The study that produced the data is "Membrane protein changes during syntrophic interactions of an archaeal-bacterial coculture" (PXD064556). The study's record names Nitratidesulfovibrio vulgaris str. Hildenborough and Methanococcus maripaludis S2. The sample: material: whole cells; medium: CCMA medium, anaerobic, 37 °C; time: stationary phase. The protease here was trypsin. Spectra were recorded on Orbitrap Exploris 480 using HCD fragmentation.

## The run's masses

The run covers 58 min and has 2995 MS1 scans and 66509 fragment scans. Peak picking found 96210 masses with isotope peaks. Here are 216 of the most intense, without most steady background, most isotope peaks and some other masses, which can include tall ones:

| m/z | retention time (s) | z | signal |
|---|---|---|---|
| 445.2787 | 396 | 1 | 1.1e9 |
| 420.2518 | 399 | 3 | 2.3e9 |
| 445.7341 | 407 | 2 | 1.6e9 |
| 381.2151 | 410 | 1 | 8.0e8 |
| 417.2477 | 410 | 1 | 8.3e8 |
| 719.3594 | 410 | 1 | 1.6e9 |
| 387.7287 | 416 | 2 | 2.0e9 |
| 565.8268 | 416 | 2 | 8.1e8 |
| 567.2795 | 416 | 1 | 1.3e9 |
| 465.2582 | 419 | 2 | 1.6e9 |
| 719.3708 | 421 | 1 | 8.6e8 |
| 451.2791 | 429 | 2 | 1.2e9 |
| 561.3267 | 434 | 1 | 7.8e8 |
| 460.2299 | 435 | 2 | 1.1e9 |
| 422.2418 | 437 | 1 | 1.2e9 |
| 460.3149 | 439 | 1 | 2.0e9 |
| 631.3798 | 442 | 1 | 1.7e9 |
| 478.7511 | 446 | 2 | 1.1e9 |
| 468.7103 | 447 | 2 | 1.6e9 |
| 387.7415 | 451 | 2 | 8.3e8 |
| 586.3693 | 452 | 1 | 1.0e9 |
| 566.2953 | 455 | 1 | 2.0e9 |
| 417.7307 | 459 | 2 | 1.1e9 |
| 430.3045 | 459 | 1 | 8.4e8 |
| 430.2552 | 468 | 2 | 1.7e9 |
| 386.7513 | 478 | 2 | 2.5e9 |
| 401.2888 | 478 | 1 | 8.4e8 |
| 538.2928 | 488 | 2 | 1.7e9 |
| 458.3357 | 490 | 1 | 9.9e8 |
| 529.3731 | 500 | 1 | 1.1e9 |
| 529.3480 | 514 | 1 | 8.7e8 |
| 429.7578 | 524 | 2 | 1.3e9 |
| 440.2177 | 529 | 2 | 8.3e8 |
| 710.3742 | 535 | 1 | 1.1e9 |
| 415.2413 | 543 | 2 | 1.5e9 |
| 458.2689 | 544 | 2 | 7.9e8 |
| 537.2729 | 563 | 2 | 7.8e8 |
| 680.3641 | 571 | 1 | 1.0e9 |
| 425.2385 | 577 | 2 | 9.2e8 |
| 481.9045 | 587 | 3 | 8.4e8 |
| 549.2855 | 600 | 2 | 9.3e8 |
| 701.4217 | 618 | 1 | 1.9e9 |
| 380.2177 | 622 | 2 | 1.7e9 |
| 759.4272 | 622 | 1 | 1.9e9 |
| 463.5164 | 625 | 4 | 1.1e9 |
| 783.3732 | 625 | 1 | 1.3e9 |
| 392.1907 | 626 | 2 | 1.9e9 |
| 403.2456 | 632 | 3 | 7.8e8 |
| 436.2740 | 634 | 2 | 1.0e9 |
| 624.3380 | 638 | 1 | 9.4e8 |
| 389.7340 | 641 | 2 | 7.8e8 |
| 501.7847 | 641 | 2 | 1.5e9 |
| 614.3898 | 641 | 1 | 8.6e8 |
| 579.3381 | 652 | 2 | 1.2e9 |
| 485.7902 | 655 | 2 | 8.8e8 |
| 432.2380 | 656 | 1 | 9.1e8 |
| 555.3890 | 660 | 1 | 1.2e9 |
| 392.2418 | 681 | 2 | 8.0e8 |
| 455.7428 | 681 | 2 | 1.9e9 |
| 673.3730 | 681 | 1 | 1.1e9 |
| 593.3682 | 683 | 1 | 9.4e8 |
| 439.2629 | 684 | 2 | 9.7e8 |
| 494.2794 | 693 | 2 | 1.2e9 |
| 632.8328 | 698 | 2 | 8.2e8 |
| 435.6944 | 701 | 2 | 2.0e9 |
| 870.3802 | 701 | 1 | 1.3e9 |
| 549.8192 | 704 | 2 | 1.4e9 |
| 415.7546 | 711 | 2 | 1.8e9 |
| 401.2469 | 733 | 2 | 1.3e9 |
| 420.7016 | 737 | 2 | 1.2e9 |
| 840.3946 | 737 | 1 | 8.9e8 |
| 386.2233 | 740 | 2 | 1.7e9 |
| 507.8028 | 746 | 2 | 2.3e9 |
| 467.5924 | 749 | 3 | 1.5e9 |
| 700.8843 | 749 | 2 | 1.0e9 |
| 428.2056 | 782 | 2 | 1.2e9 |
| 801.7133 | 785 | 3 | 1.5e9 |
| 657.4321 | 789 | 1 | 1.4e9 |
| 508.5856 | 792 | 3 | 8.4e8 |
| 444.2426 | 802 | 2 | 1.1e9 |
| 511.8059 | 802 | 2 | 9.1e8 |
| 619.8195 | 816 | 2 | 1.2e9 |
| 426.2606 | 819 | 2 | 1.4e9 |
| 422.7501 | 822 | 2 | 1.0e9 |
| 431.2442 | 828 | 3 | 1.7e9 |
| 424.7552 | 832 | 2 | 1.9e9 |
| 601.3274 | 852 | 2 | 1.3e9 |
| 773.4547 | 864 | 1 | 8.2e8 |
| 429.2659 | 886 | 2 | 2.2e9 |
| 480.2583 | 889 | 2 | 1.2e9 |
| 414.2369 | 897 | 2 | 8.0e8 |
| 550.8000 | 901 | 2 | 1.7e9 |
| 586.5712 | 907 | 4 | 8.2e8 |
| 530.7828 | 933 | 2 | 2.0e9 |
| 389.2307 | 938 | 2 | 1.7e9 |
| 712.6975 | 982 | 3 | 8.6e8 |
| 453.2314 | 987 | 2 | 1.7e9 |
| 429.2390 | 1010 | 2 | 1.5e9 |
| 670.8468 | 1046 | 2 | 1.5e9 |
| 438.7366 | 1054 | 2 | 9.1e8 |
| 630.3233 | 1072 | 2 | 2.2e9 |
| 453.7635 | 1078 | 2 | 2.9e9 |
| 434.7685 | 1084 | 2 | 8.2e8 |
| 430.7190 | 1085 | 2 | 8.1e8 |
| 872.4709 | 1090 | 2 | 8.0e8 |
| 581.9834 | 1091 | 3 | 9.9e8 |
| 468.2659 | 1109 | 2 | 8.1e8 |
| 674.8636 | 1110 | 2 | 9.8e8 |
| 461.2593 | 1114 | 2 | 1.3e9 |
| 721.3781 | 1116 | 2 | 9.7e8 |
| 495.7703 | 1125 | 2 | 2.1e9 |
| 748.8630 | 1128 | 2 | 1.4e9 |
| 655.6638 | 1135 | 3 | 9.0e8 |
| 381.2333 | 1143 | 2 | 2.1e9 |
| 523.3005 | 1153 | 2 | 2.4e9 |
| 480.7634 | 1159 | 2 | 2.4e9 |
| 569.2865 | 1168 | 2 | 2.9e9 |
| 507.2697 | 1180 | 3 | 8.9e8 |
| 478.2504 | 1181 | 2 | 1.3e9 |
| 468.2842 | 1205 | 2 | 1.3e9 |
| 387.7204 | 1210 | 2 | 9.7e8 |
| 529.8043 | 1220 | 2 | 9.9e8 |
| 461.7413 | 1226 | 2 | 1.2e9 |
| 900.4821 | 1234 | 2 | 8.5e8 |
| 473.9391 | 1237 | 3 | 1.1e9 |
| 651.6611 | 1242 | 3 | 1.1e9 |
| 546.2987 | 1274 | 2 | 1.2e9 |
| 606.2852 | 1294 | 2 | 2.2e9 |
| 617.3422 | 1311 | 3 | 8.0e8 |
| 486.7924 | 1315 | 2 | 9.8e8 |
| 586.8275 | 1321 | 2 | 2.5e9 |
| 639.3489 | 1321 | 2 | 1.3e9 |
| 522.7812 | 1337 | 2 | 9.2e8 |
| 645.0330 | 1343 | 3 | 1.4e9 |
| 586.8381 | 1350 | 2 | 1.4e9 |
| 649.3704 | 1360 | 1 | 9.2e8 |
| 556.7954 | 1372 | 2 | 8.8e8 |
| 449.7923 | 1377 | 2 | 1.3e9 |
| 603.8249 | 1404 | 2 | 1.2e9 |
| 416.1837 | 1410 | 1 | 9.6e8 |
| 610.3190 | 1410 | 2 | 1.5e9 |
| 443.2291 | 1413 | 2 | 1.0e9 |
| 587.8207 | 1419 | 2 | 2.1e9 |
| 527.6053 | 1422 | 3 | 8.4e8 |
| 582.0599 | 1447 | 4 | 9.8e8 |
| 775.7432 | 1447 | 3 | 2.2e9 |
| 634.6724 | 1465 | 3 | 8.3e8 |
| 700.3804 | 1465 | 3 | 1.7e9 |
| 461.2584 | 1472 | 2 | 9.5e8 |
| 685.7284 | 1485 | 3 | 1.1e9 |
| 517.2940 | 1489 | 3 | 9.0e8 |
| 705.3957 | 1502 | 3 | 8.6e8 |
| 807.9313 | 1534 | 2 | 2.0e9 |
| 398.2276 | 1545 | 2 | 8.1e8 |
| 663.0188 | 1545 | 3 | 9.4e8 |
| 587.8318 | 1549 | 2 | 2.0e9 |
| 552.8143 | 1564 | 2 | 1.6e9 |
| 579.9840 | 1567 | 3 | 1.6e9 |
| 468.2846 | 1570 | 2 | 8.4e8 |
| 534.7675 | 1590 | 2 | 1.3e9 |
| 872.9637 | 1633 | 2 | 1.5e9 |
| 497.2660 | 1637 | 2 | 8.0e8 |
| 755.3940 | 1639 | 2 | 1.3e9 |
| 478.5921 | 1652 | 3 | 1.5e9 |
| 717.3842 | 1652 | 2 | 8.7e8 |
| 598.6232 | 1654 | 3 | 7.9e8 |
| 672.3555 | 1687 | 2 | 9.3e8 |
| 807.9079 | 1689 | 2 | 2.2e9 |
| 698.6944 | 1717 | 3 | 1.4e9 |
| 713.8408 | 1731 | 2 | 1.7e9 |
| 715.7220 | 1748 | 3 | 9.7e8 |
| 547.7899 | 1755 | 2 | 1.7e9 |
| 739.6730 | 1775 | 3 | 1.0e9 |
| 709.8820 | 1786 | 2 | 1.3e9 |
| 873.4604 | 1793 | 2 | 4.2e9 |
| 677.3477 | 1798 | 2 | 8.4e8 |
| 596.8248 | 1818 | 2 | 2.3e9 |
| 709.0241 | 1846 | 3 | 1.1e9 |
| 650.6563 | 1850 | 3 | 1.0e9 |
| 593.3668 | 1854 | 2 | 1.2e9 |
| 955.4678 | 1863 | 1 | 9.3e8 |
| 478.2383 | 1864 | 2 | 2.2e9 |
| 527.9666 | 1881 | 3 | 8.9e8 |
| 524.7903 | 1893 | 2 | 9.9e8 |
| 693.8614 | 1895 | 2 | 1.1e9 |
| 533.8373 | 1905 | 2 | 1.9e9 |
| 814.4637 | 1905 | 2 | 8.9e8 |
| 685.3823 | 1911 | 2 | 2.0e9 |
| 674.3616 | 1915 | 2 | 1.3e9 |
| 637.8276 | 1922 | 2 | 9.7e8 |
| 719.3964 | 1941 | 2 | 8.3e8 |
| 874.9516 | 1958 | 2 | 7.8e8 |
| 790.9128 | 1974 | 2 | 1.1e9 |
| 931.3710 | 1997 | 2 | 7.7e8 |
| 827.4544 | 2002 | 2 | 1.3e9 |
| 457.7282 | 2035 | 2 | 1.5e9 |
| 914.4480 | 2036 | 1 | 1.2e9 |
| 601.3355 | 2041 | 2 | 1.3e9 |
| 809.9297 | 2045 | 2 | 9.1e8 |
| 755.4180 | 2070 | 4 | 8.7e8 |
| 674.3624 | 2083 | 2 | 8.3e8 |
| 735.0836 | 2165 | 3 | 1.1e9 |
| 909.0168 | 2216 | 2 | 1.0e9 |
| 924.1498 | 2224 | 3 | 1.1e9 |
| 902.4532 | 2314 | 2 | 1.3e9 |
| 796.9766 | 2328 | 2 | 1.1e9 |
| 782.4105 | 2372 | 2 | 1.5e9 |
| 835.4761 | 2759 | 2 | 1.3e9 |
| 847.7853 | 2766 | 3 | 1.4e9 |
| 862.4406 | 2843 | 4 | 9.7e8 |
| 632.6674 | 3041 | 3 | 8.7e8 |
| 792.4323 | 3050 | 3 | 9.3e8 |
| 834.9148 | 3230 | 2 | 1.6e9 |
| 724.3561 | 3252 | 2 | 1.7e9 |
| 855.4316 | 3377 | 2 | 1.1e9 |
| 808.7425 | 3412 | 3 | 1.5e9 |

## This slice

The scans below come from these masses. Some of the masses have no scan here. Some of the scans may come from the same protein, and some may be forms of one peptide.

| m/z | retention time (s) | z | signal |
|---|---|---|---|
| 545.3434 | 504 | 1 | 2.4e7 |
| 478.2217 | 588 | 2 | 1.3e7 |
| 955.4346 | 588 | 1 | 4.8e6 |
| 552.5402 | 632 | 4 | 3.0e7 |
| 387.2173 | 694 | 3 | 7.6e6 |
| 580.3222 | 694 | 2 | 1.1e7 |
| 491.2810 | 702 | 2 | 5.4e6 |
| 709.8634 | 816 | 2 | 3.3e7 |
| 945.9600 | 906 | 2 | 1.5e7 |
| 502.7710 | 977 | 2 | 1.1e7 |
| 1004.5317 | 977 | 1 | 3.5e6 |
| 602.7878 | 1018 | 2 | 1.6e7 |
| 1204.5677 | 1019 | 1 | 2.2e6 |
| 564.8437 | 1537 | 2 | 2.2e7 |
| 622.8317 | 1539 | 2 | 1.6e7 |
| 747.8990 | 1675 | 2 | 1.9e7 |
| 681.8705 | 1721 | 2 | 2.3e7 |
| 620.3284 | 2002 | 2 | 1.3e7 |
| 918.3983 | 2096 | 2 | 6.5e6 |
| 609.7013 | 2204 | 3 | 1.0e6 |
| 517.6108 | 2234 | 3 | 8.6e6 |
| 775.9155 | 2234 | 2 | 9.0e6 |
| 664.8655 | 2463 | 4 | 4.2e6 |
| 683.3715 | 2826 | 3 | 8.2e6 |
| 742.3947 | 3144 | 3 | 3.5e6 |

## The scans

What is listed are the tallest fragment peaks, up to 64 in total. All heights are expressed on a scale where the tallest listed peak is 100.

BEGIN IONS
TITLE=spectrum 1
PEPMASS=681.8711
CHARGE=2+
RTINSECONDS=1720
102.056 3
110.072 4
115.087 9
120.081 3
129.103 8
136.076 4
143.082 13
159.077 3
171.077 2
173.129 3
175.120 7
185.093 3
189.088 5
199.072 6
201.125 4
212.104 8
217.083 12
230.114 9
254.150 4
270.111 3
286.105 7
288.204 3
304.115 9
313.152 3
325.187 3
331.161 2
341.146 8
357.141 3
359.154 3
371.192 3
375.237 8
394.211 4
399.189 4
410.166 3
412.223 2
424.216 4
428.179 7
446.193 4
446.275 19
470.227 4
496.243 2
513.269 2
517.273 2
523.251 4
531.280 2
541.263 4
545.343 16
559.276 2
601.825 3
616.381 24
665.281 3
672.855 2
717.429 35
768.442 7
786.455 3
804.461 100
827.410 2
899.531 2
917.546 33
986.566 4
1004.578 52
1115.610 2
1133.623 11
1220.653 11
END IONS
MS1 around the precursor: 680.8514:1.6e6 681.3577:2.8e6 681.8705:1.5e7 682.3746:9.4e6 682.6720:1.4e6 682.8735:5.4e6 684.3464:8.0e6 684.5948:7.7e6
Peptide call: AASESLSTAVASLR
Confidence in the match: 0.99
Protein: Arginine N-succinyltransferase, beta subunit, putative (DVU_1592, Q72BP2, Nitratidesulfovibrio vulgaris)
Peak identities:
ion	m/z
y8	804.461
y10	1004.578
y7	717.429
y9	917.546
y6	616.381
y4	446.275
y5	545.343
b2	143.082
SE internal	217.083
y12	1220.653
y11	1133.623
a2	115.087
b3	230.114
SES internal	304.115
y3	375.237
b4-H2O	341.146
b3-H2O	212.104
SES-H2O internal	286.105
y1	175.120
b5-H2O	428.179
SE-H2O internal	199.072
ST internal	189.088
b6-H2O	541.263
b5	446.193
SL internal	201.125
y10-H2O	986.566
y8-H2O	786.455
SL-CO internal	173.129
y2	288.204
b4	359.154
E immonium	102.056
AS internal	159.077
y12-H2O++	601.825
a6	531.280
b6	559.276
y9-H2O	899.531
a4	331.161
y11-H2O	1115.610
ST-H2O internal	171.077

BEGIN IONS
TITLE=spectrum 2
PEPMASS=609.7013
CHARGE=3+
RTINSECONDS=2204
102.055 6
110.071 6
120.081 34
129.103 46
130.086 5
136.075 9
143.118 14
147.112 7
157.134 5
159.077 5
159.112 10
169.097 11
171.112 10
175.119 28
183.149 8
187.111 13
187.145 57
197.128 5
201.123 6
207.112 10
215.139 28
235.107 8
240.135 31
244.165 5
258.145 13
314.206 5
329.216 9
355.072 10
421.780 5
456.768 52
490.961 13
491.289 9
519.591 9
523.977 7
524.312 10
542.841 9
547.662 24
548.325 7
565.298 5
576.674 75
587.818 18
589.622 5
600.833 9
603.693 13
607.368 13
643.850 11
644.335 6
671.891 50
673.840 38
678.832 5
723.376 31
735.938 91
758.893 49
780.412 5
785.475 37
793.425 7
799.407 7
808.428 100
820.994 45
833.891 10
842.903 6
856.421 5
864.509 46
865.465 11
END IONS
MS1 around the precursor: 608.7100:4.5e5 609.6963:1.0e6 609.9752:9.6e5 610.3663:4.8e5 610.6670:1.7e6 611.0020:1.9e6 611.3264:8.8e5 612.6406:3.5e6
Peptide call: VSAVKEELERLTLALR
Confidence in the match: 0.99
Protein: Arginine N-succinyltransferase, beta subunit, putative (DVU_1592, Q72BP2, Nitratidesulfovibrio vulgaris)
Peak identities:
ion	m/z
y12++	735.938
y15+++	576.674
y11++	671.891
y15++	864.509
y14++	820.994
y13++	785.475
b3-H2O	240.135
y1	175.119
y14+++	547.662
y10++	607.368
b3	258.145
b2	187.111
p-H2O+++	603.693
b2-H2O	169.097
a2	159.112
y9++	542.841
E immonium	102.055
y7++	421.780

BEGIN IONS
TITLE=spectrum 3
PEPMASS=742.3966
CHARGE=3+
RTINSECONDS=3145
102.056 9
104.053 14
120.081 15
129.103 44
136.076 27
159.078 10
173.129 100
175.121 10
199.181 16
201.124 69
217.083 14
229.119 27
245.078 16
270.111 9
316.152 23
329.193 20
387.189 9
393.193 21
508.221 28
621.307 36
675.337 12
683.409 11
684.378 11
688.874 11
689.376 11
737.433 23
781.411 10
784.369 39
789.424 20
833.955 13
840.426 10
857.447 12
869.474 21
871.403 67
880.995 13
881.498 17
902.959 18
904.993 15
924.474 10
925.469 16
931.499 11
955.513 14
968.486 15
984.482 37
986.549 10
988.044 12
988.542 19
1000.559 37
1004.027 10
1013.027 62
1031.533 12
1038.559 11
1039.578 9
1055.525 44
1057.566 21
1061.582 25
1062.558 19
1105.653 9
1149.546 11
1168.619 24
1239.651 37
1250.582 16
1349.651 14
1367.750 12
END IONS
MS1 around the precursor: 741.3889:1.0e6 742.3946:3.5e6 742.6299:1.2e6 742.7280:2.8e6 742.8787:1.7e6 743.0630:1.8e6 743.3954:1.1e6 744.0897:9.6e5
Peptide call: SIDTAAGELKALALSYLDMSR
Confidence in the match: 0.99
Protein: Arginine N-succinyltransferase, beta subunit, putative (DVU_1592, Q72BP2, Nitratidesulfovibrio vulgaris)
Peak identities:
ion	m/z
a2	173.129
b2	201.124
y7	871.403
y19++	1013.027
y9	1055.525
y6	784.369
y11	1239.651
y8	984.482
y5	621.307
y4	508.221
ID internal	229.119
Y immonium	136.076
y10	1168.619
b3	316.152
y16++	869.474
b11	1057.566
y3	393.193
y17++	904.993
DT internal	217.083
M immonium	104.053
y18++	955.513
y15++	833.955
y12	1367.750
y12++	684.378
y1	175.121
b9-H2O	840.426
y19-H2O++	1004.027
E immonium	102.056

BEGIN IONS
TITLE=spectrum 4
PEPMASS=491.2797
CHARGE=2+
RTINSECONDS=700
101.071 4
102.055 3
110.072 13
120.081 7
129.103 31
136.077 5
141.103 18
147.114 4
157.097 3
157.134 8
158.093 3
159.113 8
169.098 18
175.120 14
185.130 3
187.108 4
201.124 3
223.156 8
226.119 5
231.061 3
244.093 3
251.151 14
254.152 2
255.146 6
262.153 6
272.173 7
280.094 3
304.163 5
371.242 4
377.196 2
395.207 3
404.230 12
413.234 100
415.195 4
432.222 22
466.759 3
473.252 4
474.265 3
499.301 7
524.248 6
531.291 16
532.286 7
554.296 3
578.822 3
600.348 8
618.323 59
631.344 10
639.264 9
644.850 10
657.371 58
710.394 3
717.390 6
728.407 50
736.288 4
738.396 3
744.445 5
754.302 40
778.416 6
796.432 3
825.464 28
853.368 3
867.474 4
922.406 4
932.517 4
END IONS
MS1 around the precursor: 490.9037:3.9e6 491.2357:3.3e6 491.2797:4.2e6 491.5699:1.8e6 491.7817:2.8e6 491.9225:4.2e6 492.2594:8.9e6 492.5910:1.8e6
Peptide call: GVPAGTQVPR
Confidence in the match: 0.99
Protein: Arginine N-succinyltransferase, beta subunit, putative (DVU_1592, Q72BP2, Nitratidesulfovibrio vulgaris)
Peak identities:
ion	m/z
y8++	413.234
y6	657.371
y7	728.407
a2	129.103
y8	825.464
PA internal	169.098
PA-CO internal	141.103
y1	175.120
y8-H2O++	404.230
y5	600.348
y2	272.173
y4	499.301
y2-NH3	255.146
PAG internal	226.119
y3	371.242
Q immonium	101.071
b2	157.097
y1-NH3	158.093
PAGTQV internal	554.296
b3	254.152
Another precursor seems to contribute: HLGSEDDVSVQER, charge 3, m/z 490.90; its peaks: b2 251.151, y2 304.163, b4 395.207, y3 432.222, b5 524.248, y4 531.291, y5 618.323, y6 717.390, b7 754.302, b8 853.368

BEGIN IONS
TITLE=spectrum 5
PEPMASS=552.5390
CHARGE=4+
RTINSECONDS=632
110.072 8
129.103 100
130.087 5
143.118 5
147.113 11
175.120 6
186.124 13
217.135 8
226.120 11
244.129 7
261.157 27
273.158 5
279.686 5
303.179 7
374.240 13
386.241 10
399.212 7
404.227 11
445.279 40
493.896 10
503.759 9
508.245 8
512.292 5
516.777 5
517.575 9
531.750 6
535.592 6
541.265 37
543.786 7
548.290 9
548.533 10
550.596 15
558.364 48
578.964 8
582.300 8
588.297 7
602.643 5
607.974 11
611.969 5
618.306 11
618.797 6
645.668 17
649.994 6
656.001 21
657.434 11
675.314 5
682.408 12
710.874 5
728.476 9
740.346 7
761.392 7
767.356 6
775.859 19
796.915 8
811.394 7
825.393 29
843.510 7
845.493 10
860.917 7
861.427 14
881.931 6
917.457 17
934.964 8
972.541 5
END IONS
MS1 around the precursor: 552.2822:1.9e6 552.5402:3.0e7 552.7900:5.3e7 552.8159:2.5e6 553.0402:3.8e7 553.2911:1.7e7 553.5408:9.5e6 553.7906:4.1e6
Peptide call: TM[Oxidation]ASSRASSLQVEGLLADINK
Confidence in the match: 0.70
Other contenders: none of these (confidence 0.30)
Protein: Arginine N-succinyltransferase, beta subunit, putative (DVU_1592, Q72BP2, Nitratidesulfovibrio vulgaris), if the peptide is right
Peak identities:
ion	m/z
y1-H2O	129.103
y2	261.157
b18++	917.457
y3	374.240
b12++	618.306
y1	147.113
p-NH3++++	548.290
y2-NH3	244.129
y1-NH3	130.087
y9	972.541

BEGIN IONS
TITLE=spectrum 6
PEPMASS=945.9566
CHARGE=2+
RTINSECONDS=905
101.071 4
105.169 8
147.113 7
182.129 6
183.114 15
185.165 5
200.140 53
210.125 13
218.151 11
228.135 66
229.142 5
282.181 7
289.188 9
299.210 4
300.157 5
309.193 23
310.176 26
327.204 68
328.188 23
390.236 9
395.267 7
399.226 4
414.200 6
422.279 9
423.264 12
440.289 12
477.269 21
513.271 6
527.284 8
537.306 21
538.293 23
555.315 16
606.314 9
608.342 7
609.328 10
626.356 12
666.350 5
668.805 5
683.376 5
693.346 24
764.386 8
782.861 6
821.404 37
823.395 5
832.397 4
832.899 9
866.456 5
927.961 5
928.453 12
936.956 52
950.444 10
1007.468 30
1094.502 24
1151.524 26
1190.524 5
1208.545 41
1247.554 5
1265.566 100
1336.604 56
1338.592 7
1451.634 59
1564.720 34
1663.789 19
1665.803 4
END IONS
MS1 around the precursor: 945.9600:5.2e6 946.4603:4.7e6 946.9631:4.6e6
Peptide call: QVVLDAGGGSGEGASESTAAK
Confidence in the match: 0.99
Protein: Arginine N-succinyltransferase, beta subunit, putative (DVU_1592, Q72BP2, Nitratidesulfovibrio vulgaris)
Peak identities:
ion	m/z
y15	1265.566
b3	327.204
b2	228.135
y17	1451.634
y16	1336.604
a2	200.140
p-H2O++	936.956
y14	1208.545
y9	821.404
y18	1564.720
y11	1007.468
y13	1151.524
b3-NH3	310.176
y12	1094.502
y7	693.346
VLD internal	328.188
b3-H2O	309.193
b5-NH3	538.293
b5-H2O	537.306
y5	477.269
y19	1663.789
b5	555.315
b2-H2O	210.125
b6	626.356
b4	440.289
b4-NH3	423.264
y2	218.151
y10	950.444
b6-NH3	609.328
y4	390.236
y3	289.188
b4-H2O	422.279
y6	606.314
y19++ isotope	832.899
y8	764.386
b6-H2O	608.342
y1	147.113
y18++	782.861
y16++	668.805
LDA internal	300.157
y19-H2O++	823.395
b7	683.376
b7-NH3	666.350
y15-H2O	1247.554
y14-H2O	1190.524
a1	101.071
VLDA internal	399.226
y19++	832.397
a3	299.210

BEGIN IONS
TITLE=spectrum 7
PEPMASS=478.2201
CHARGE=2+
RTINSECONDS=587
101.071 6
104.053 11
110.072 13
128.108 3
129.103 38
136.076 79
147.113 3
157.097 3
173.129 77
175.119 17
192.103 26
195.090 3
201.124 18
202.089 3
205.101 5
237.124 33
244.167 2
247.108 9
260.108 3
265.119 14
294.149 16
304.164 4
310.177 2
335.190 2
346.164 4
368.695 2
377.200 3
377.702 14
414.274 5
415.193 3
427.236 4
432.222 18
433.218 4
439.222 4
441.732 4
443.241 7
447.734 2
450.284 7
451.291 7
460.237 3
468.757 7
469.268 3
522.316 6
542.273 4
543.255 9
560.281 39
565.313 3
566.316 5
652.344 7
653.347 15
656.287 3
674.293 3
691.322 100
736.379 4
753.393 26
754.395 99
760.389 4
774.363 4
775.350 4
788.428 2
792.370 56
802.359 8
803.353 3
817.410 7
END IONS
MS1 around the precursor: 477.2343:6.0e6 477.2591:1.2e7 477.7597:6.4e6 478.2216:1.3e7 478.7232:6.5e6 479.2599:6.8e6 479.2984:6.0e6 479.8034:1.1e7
Peptide call: YTMQQER
Confidence in the match: 0.99
Protein: Arginine N-succinyltransferase, beta subunit, putative (DVU_1592, Q72BP2, Nitratidesulfovibrio vulgaris)
Peak identities:
ion	m/z
y5	691.322
Y immonium	136.076
y6	792.370
y4	560.281
a2	237.124
y3	432.222
y1	175.119
b2	265.119
M immonium	104.053
b2-H2O	247.108
y4-NH3	543.255
Q immonium	101.071
y5++	346.164
y6-H2O	774.363
y4-H2O	542.273
y2	304.164
y6-NH3	775.350
y5-NH3	674.293
y3-NH3	415.193
MQ internal	260.108

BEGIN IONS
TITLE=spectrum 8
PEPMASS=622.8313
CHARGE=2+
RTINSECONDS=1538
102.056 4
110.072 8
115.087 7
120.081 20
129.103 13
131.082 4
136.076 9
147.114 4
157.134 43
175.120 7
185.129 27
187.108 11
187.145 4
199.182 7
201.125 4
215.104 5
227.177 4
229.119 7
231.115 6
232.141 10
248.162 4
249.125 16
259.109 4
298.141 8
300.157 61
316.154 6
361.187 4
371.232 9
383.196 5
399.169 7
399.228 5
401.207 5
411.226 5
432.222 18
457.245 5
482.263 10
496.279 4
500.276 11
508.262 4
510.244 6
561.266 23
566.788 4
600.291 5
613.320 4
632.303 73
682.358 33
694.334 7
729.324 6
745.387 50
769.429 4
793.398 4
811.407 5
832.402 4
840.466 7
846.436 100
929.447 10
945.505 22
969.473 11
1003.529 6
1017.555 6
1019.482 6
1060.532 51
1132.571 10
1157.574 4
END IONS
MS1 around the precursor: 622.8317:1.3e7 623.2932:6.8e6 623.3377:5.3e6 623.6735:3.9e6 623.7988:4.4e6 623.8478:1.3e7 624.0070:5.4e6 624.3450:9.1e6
Peptide call: ALDVTIAEAEGR
Confidence in the match: 0.99
Protein: Arginine N-succinyltransferase, beta subunit, putative (DVU_1592, Q72BP2, Nitratidesulfovibrio vulgaris)
Peak identities:
ion	m/z
y8	846.436
y6	632.303
b3	300.157
y10	1060.532
y7	745.387
a2	157.134
b2	185.129
y5	561.266
y9	945.505
y4	432.222
DV-CO internal	187.108
b5	500.276
b5-H2O	482.263
y2	232.141
a4	371.232
DVT-H2O internal	298.141
y1	175.120
LD internal	229.119
DVT internal	316.154
b4	399.228
DV internal	215.104
E immonium	102.056
VT internal	201.125
y3	361.187
Another precursor seems to contribute: EFGTEPGAFYK, charge 2, m/z 623.29; its peaks: y1 147.114, y3 457.245, y6 682.358, y7 811.407, y9 969.473

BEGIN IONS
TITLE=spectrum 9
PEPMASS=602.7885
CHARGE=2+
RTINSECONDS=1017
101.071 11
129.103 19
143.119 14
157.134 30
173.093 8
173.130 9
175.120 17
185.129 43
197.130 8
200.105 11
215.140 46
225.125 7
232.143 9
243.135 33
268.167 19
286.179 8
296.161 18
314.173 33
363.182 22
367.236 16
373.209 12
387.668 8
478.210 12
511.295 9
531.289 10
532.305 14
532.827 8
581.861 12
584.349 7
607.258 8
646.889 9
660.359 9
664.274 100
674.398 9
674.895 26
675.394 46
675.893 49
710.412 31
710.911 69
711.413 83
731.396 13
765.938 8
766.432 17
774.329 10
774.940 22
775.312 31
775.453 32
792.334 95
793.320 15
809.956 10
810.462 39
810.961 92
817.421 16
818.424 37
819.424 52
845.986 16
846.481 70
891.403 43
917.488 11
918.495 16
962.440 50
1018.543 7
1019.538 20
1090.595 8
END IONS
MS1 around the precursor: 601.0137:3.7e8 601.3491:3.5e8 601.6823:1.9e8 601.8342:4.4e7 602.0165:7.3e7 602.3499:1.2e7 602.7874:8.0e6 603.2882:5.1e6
Peptide call: ELAVQGEDMGR
Confidence in the match: 0.99
Protein: Arginine N-succinyltransferase, beta subunit, putative (DVU_1592, Q72BP2, Nitratidesulfovibrio vulgaris)
Peak identities:
ion	m/z
y6	664.274
y7	792.334
y9	962.440
a2	215.140
y8	891.403
b2	243.135
b3	314.173
y7-NH3	775.312
y3	363.182
b3-H2O	296.161
y1	175.120
y4	478.210
Q immonium	101.071
y7-H2O	774.329
y2	232.143
a3	286.179
y7-H2O++	387.668
y5	607.258
b2-H2O	225.125

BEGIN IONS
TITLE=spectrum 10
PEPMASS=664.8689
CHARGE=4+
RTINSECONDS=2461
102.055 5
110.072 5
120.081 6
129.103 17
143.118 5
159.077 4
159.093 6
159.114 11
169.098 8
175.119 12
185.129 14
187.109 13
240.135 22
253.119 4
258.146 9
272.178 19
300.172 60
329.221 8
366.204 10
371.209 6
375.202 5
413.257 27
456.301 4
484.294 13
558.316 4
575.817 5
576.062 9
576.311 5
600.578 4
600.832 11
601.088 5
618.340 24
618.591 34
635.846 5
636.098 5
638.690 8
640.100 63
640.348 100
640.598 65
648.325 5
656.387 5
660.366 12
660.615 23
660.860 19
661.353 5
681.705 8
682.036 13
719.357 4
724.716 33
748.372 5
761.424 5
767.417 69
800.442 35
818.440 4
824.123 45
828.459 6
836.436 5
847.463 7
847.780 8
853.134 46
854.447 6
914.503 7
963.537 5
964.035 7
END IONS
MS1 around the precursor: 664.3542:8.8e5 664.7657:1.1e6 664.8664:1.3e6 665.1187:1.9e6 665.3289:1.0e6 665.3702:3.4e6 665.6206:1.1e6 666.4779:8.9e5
Compared with scan 2, the neutral mass is about 829.36 Da heavier. The peaks in common include scan 2's b2, b3 and y1. Moved by the same mass, divided by the ion's charge: that scan's y14+++ to 824.123 (y22+++ here), y15+++ to 853.134 (y23+++ here).
Peptide call: VSAVKEELERLTLALREASGEAER
Confidence in the match: 0.90
Protein: Arginine N-succinyltransferase, beta subunit, putative (DVU_1592, Q72BP2, Nitratidesulfovibrio vulgaris)
Peak identities:
ion	m/z
y23++++ isotope	640.348
y20+++	767.417
y23++++ 2nd isotope	640.598
y23++++	640.100
y23+++	853.134
y22+++	824.123
y21+++	800.442
y22++++ isotope	618.591
y19+++	724.716
y22++++	618.340
p-NH3++++	660.615
b3-H2O	240.135
p-NH3++++ isotope	660.860
y18+++ isotope	682.036
b2	187.109
p-H2O++++	660.366
y1	175.119
y21++++ isotope	600.832
a2	159.114
b3	258.146
b2-H2O	169.098
y17+++	638.690
y18+++	681.705
y21++++ 2nd isotope	601.088
y3	375.202
E immonium	102.055
b21+++	761.424
y21++++	600.578

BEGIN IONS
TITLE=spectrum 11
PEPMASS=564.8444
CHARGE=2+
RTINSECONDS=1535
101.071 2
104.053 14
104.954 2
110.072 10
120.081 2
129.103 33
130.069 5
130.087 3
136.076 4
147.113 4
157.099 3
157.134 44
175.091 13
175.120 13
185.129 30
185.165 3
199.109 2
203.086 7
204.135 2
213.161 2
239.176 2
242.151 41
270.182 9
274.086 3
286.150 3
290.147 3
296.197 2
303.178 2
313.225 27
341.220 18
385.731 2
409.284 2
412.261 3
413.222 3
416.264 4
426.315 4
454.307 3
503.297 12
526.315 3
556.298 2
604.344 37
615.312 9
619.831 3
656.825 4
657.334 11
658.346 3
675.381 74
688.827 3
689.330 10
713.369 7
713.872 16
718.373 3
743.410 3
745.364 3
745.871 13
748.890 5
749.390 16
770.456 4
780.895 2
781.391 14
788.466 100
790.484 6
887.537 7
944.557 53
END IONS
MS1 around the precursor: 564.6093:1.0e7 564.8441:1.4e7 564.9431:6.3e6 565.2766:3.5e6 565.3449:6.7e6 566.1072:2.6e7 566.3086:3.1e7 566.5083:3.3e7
Peptide call: ALGVLATSIQR
Confidence in the match: 0.99
Protein: Arginine N-succinyltransferase, beta subunit, putative (DVU_1592, Q72BP2, Nitratidesulfovibrio vulgaris)
Peak identities:
ion	m/z
y7	788.466
y6	675.381
y9	944.557
a2	157.134
b3	242.151
y5	604.344
GV-CO internal	129.103
b2	185.129
a4	313.225
b4	341.220
y1	175.120
y4	503.297
LGV internal	270.182
y8	887.537
y7-H2O	770.456
y3	416.264
VL-CO internal	185.165
b5	454.307
GV internal	157.099
y2-NH3	286.150
y2	303.178
y7-H2O++	385.731
VL internal	213.161
Q immonium	101.071

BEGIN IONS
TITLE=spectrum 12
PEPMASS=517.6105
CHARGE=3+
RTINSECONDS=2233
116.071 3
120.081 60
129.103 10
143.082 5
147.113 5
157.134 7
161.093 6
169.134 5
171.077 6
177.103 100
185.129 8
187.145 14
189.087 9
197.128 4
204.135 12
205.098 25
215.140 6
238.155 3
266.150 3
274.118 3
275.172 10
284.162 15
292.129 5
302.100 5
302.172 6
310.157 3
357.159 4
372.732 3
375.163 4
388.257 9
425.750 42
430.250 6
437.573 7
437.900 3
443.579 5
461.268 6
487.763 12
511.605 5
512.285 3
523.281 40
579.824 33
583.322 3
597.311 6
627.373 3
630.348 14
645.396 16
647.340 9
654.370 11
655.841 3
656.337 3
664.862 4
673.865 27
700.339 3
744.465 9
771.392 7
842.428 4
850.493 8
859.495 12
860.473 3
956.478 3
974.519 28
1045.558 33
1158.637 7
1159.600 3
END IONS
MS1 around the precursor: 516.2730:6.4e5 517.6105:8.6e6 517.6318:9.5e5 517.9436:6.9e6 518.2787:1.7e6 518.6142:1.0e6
Peptide call: GFSTLADDVEKLAGK
Confidence in the match: 0.99
Protein: Arginine N-succinyltransferase, beta subunit, putative (DVU_1592, Q72BP2, Nitratidesulfovibrio vulgaris)
Peak identities:
ion	m/z
a2	177.103
F immonium	120.081
y10++	523.281
y10	1045.558
y11++	579.824
y9	974.519
y13++	673.865
b2	205.098
y6	645.396
STL-H2O internal	284.162
y12++	630.348
TL-CO internal	187.145
y8	859.495
y2	204.135
y9++	487.763
y1-H2O	129.103
y3	275.172
ST internal	189.087
y7	744.465
y4	388.257
LA internal	185.129
LA-CO internal	157.134
y11	1158.637
ST-CO internal	161.093
y8++	430.250
ST-H2O internal	171.077
TL internal	215.140
STL internal	302.172
y1	147.113
b3	292.129
ADD internal	302.100
p-H2O+++	511.605
TL-H2O internal	197.128
y13-H2O++	664.862
y7++	372.732
b3-H2O	274.118

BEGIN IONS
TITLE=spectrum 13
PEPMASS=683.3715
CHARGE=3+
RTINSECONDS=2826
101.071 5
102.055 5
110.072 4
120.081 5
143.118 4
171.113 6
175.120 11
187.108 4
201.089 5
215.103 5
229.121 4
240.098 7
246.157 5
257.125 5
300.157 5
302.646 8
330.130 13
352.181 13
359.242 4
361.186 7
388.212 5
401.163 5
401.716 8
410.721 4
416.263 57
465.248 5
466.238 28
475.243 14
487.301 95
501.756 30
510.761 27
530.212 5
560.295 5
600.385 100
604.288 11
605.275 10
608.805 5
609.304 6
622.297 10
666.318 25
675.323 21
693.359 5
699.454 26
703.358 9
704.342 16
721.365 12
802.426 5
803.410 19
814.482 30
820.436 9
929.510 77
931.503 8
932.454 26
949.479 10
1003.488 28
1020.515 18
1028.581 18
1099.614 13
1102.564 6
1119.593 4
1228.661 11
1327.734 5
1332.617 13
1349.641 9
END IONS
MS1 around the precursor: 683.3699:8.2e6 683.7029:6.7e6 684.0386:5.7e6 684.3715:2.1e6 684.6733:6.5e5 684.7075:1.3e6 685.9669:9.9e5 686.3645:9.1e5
Peptide call: QQVEHVVEAVDDVLAGLAR
Confidence in the match: 0.99
Protein: Arginine N-succinyltransferase, beta subunit, putative (DVU_1592, Q72BP2, Nitratidesulfovibrio vulgaris)
Peak identities:
ion	m/z
y6	600.385
y5	487.301
y9	929.510
y4	416.263
b9-H2O++	501.756
y8	814.482
b9-NH3	1003.488
b8-H2O++	466.238
b9++	510.761
b8-NH3	932.454
y7	699.454
b12-H2O++	666.318
b12++	675.323
b7-NH3	803.410
b9	1020.515
y10	1028.581
b6-NH3	704.342
b8++	475.243
b6-H2O++	352.181
VDD internal	330.130
b12-NH3	1332.617
y11	1099.614
b6	721.365
y12	1228.661
y1	175.120
b5-H2O	604.288
b5	622.297
b8	949.479
b5-NH3	605.275
b7	820.436
b6-H2O	703.358
b12	1349.641
b7-H2O++	401.716
b5-H2O++	302.646
b2-NH3	240.098
b6++	361.186
b11-H2O++ isotope	609.304
AV internal	171.113
b10-NH3	1102.564
VEA internal	300.157
b11-H2O++	608.805
VD internal	215.103
b10++	560.295
VEHV internal	465.248
y13	1327.734
a1	101.071
E immonium	102.055
b2	257.125
b7-H2O	802.426
y2	246.157
EA internal	201.089
H immonium	110.072
AV-CO internal	143.118
VE internal	229.121
b7++	410.721
b10	1119.593
y3	359.242
VD-CO internal	187.108

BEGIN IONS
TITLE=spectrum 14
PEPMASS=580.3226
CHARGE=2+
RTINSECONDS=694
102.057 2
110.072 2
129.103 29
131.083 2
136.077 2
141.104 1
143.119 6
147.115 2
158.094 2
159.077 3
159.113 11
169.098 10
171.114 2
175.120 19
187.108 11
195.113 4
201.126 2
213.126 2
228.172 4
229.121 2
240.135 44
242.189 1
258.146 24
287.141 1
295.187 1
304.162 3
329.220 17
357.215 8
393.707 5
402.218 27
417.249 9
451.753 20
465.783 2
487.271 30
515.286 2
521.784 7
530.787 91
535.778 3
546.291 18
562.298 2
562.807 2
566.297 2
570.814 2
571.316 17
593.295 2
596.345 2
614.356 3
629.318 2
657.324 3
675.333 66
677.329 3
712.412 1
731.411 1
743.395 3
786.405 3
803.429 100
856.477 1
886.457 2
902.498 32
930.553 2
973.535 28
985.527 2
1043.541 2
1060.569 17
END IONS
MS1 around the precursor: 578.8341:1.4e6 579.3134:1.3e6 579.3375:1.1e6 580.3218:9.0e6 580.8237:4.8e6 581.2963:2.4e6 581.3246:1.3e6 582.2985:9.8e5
Against scan 2, the neutral mass is about 667.45 Da lighter. Shared peaks include scan 2's b2, b3 and y1. Shifted by that mass, divided by the ion's charge: that scan's y12++ to 402.218 (y6++ here), y13++ to 451.753 (y7++ here), y14++ to 487.271 (y8++ here), y15++ to 530.787 (y9++ here).
Peptide call: VSAVKEELER
Confidence in the match: 0.99
Protein: Arginine N-succinyltransferase, beta subunit, putative (DVU_1592, Q72BP2, Nitratidesulfovibrio vulgaris)
Peak identities:
ion	m/z
y6	803.429
y9++	530.787
y5	675.333
b3-H2O	240.135
y7	902.498
y8++	487.271
y8	973.535
y6++	402.218
b3	258.146
y7++	451.753
y1	175.120
y4	546.291
y9	1060.569
p-H2O++	571.316
a4	329.220
b2	187.108
a2	159.113
b2-H2O	169.098
y3	417.249
b4	357.215
y9-H2O++	521.784
AV-CO internal	143.119
y6-NH3++	393.707
VK internal	228.172
y5-H2O	657.324
y2	304.162
SA internal	159.077
y6-NH3	786.405
b6	614.356
b7	743.395
AV internal	171.114
b9	985.527
SA-CO internal	131.083
y9-NH3	1043.541
b6-H2O	596.345
E immonium	102.057
y1-NH3	158.094
b8	856.477

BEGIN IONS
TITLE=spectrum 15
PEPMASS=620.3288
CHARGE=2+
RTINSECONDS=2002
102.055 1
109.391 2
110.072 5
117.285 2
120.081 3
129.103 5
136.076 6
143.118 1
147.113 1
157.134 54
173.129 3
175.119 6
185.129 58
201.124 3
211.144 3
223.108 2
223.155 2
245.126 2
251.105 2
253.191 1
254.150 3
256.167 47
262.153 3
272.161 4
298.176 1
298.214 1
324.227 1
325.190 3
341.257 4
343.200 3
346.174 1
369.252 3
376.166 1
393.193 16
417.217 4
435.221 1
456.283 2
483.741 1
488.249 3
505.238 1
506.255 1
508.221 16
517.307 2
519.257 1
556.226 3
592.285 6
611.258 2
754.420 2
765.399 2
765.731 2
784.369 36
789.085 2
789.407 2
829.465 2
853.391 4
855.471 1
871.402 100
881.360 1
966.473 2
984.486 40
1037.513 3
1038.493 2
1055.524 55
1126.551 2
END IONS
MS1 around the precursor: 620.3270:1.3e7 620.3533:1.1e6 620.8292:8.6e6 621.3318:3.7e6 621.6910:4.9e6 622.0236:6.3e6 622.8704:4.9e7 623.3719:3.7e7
Relative to scan 3, this peptide measures about 985.52 Da lighter. Shared peaks include scan 3's y1, y3, y4, y6, y7, y8 and y9.
Peptide call: ALALSYLDMSR
Confidence in the match: 0.99
Protein: Arginine N-succinyltransferase, beta subunit, putative (DVU_1592, Q72BP2, Nitratidesulfovibrio vulgaris)
Peak identities:
ion	m/z
y7	871.402
b2	185.129
y9	1055.524
a2	157.134
b3	256.167
y8	984.486
y6	784.369
y3	393.193
y4	508.221
y1	175.119
Y immonium	136.076
ALS internal	272.161
a4	341.257
y7-H2O	853.391
LS internal	201.124
y9-H2O	1037.513
y2	262.153
LS-CO internal	173.129
b4	369.252
ALS-H2O internal	254.150
SY-CO internal	223.108
y8-H2O	966.473
SY internal	251.105
b5	456.283
y2-NH3	245.126
y9-NH3	1038.493
LAL internal	298.214
y8-H2O++	483.741
y9-H2O++	519.257
y3-NH3	376.166

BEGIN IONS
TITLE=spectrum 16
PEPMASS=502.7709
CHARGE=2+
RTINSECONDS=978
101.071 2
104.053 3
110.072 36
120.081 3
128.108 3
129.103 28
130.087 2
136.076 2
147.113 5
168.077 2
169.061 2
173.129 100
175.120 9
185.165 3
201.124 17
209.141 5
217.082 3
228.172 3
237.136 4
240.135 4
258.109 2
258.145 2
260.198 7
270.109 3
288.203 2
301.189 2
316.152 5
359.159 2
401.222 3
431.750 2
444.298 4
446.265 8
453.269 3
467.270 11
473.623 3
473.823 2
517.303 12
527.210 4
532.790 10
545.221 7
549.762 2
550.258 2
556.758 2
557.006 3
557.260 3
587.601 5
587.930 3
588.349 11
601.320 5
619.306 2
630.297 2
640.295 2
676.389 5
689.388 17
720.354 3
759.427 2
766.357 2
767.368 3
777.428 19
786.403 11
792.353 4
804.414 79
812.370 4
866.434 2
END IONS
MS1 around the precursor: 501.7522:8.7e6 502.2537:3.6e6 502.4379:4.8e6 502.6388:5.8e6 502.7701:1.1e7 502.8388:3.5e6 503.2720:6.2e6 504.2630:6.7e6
Compared with scan 3, this peptide measures about 1220.64 Da lighter. The peaks in common include scan 3's b2 and b3. Moved by the same mass: that scan's y12 to 147.113 (y1 here).
Peptide call: SIDTAAGELK
Confidence in the match: 0.99
Protein: Arginine N-succinyltransferase, beta subunit, putative (DVU_1592, Q72BP2, Nitratidesulfovibrio vulgaris)
Peak identities:
ion	m/z
a2	173.129
y8	804.414
y1-H2O	129.103
y7	689.388
b2	201.124
y5	517.303
y8-H2O	786.403
y4	446.265
y2	260.198
b3	316.152
y1	147.113
DT internal	217.082
DTAA internal	359.159
y1-NH3	130.087
AGE internal	258.109

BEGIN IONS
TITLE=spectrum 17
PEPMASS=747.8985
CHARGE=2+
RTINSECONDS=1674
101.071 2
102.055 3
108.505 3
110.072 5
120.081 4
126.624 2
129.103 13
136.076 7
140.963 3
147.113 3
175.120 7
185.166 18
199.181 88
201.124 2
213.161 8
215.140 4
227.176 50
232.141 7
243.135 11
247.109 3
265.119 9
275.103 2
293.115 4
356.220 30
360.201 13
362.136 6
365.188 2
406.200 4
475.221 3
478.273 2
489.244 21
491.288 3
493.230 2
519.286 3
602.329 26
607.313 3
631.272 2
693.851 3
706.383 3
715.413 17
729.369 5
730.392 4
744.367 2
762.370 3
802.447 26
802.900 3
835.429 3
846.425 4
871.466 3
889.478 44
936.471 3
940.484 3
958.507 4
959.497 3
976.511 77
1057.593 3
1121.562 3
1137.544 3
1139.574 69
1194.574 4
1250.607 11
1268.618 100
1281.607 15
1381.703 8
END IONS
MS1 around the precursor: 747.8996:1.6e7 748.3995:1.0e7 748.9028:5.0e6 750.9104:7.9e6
Peptide call: IIEYSSSLLEQGR
Confidence in the match: 0.99
Protein: Arginine N-succinyltransferase, beta subunit, putative (DVU_1592, Q72BP2, Nitratidesulfovibrio vulgaris)
Peak identities:
ion	m/z
y11	1268.618
a2	199.181
y9	976.511
y10	1139.574
b2	227.176
y8	889.478
b3	356.220
y5	602.329
y7	802.447
y4	489.244
y6	715.413
y3	360.201
y11-H2O	1250.607
IE internal	243.135
EY-CO internal	265.119
y12	1381.703
Y immonium	136.076
y1	175.120
y2	232.141
y9-H2O	958.507
EY internal	293.115
IEY internal	406.200
IE-CO internal	215.140
y10-H2O	1121.562
b7-H2O	762.370
a4	491.288
b4	519.286
y8-H2O	871.466
E immonium	102.055
IEYS internal	493.230
EY-H2O internal	275.103
Q immonium	101.071
SL internal	201.124

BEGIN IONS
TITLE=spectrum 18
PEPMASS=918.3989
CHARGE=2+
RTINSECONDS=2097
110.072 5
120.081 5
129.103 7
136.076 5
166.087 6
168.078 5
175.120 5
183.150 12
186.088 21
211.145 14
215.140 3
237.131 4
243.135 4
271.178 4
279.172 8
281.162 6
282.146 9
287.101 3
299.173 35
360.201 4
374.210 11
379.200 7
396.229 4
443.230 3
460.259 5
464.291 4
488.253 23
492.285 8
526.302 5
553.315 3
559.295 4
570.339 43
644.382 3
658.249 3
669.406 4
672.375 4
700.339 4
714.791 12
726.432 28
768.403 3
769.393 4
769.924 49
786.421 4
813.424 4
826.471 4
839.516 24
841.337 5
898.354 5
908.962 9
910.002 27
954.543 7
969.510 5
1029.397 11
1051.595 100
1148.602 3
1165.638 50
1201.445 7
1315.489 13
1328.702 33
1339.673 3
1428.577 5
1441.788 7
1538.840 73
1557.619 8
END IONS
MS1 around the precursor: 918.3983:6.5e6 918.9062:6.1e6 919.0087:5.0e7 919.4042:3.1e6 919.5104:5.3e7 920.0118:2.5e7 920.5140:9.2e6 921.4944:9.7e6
Peptide call: HVGESTDDGMGDNIELF
Confidence in the match: 0.90
Protein: Arginine N-succinyltransferase, beta subunit, putative (DVU_1592, Q72BP2, Nitratidesulfovibrio vulgaris)
Peak identities:
ion	m/z
b13	1315.489
b14++	714.791
b10	1029.397
b15	1557.619
y2	279.172
b12	1201.445
y1	166.087
b8	841.337
b9	898.354
H immonium	110.072
b14	1428.577
F immonium	120.081
b13++	658.249
Another precursor seems to contribute: QGIPLYNPDIGVPLGQR, charge 2, m/z 919.01; its peaks: y1 175.120, b2 186.088, b3 299.173, y3 360.201, b4 396.229, y5 570.339, y6 669.406, b6 672.375, y7 726.432, b7 786.421, y8 839.516, y9 954.543, y10 1051.595, y11 1165.638, y12 1328.702, y13 1441.788, y14 1538.840

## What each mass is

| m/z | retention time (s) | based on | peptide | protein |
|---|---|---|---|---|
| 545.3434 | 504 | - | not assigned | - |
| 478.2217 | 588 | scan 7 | YTMQQER | Arginine N-succinyltransferase, beta subunit, putative (Q72BP2) |
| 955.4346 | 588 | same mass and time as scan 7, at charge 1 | YTMQQER | Arginine N-succinyltransferase, beta subunit, putative (Q72BP2) |
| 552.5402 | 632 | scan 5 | TM[Oxidation]ASSRASSLQVEGLLADINK (uncertain) | Arginine N-succinyltransferase, beta subunit, putative (Q72BP2), if the peptide is right |
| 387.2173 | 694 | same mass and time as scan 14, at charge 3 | VSAVKEELER | Arginine N-succinyltransferase, beta subunit, putative (Q72BP2) |
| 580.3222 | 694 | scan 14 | VSAVKEELER | Arginine N-succinyltransferase, beta subunit, putative (Q72BP2) |
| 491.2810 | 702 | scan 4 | GVPAGTQVPR | Arginine N-succinyltransferase, beta subunit, putative (Q72BP2) |
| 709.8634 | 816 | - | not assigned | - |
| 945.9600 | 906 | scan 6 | QVVLDAGGGSGEGASESTAAK | Arginine N-succinyltransferase, beta subunit, putative (Q72BP2) |
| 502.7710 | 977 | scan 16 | SIDTAAGELK | Arginine N-succinyltransferase, beta subunit, putative (Q72BP2) |
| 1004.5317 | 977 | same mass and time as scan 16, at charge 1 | SIDTAAGELK | Arginine N-succinyltransferase, beta subunit, putative (Q72BP2) |
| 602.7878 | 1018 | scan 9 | ELAVQGEDMGR | Arginine N-succinyltransferase, beta subunit, putative (Q72BP2) |
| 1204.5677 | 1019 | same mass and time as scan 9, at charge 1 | ELAVQGEDMGR | Arginine N-succinyltransferase, beta subunit, putative (Q72BP2) |
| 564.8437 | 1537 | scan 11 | ALGVLATSIQR | Arginine N-succinyltransferase, beta subunit, putative (Q72BP2) |
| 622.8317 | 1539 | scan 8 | ALDVTIAEAEGR | Arginine N-succinyltransferase, beta subunit, putative (Q72BP2) |
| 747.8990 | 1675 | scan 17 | IIEYSSSLLEQGR | Arginine N-succinyltransferase, beta subunit, putative (Q72BP2) |
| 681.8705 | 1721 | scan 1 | AASESLSTAVASLR | Arginine N-succinyltransferase, beta subunit, putative (Q72BP2) |
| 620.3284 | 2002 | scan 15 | ALALSYLDMSR | Arginine N-succinyltransferase, beta subunit, putative (Q72BP2) |
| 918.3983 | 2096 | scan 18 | HVGESTDDGMGDNIELF | Arginine N-succinyltransferase, beta subunit, putative (Q72BP2) |
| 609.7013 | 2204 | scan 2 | VSAVKEELERLTLALR | Arginine N-succinyltransferase, beta subunit, putative (Q72BP2) |
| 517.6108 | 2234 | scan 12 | GFSTLADDVEKLAGK | Arginine N-succinyltransferase, beta subunit, putative (Q72BP2) |
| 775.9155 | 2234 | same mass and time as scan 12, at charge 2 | GFSTLADDVEKLAGK | Arginine N-succinyltransferase, beta subunit, putative (Q72BP2) |
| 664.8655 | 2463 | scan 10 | VSAVKEELERLTLALREASGEAER | Arginine N-succinyltransferase, beta subunit, putative (Q72BP2) |
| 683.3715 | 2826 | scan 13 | QQVEHVVEAVDDVLAGLAR | Arginine N-succinyltransferase, beta subunit, putative (Q72BP2) |
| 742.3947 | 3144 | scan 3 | SIDTAAGELKALALSYLDMSR | Arginine N-succinyltransferase, beta subunit, putative (Q72BP2) |

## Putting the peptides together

- Scans 1, 2, 3, 4, 6, 7, 8, 9, 10, 11, 12, 13, 14, 15, 16, 17 and 18: 17 peptides of Arginine N-succinyltransferase, beta subunit, putative (DVU_1592, Q72BP2, Nitratidesulfovibrio vulgaris). These scans cover residues 140-179, 245-263, 292-305, 317-337, 355-365, 411-421, 439-483, 533-542, 552-558 and 564-580 of its 580 residues. Scan 5 may belong here too.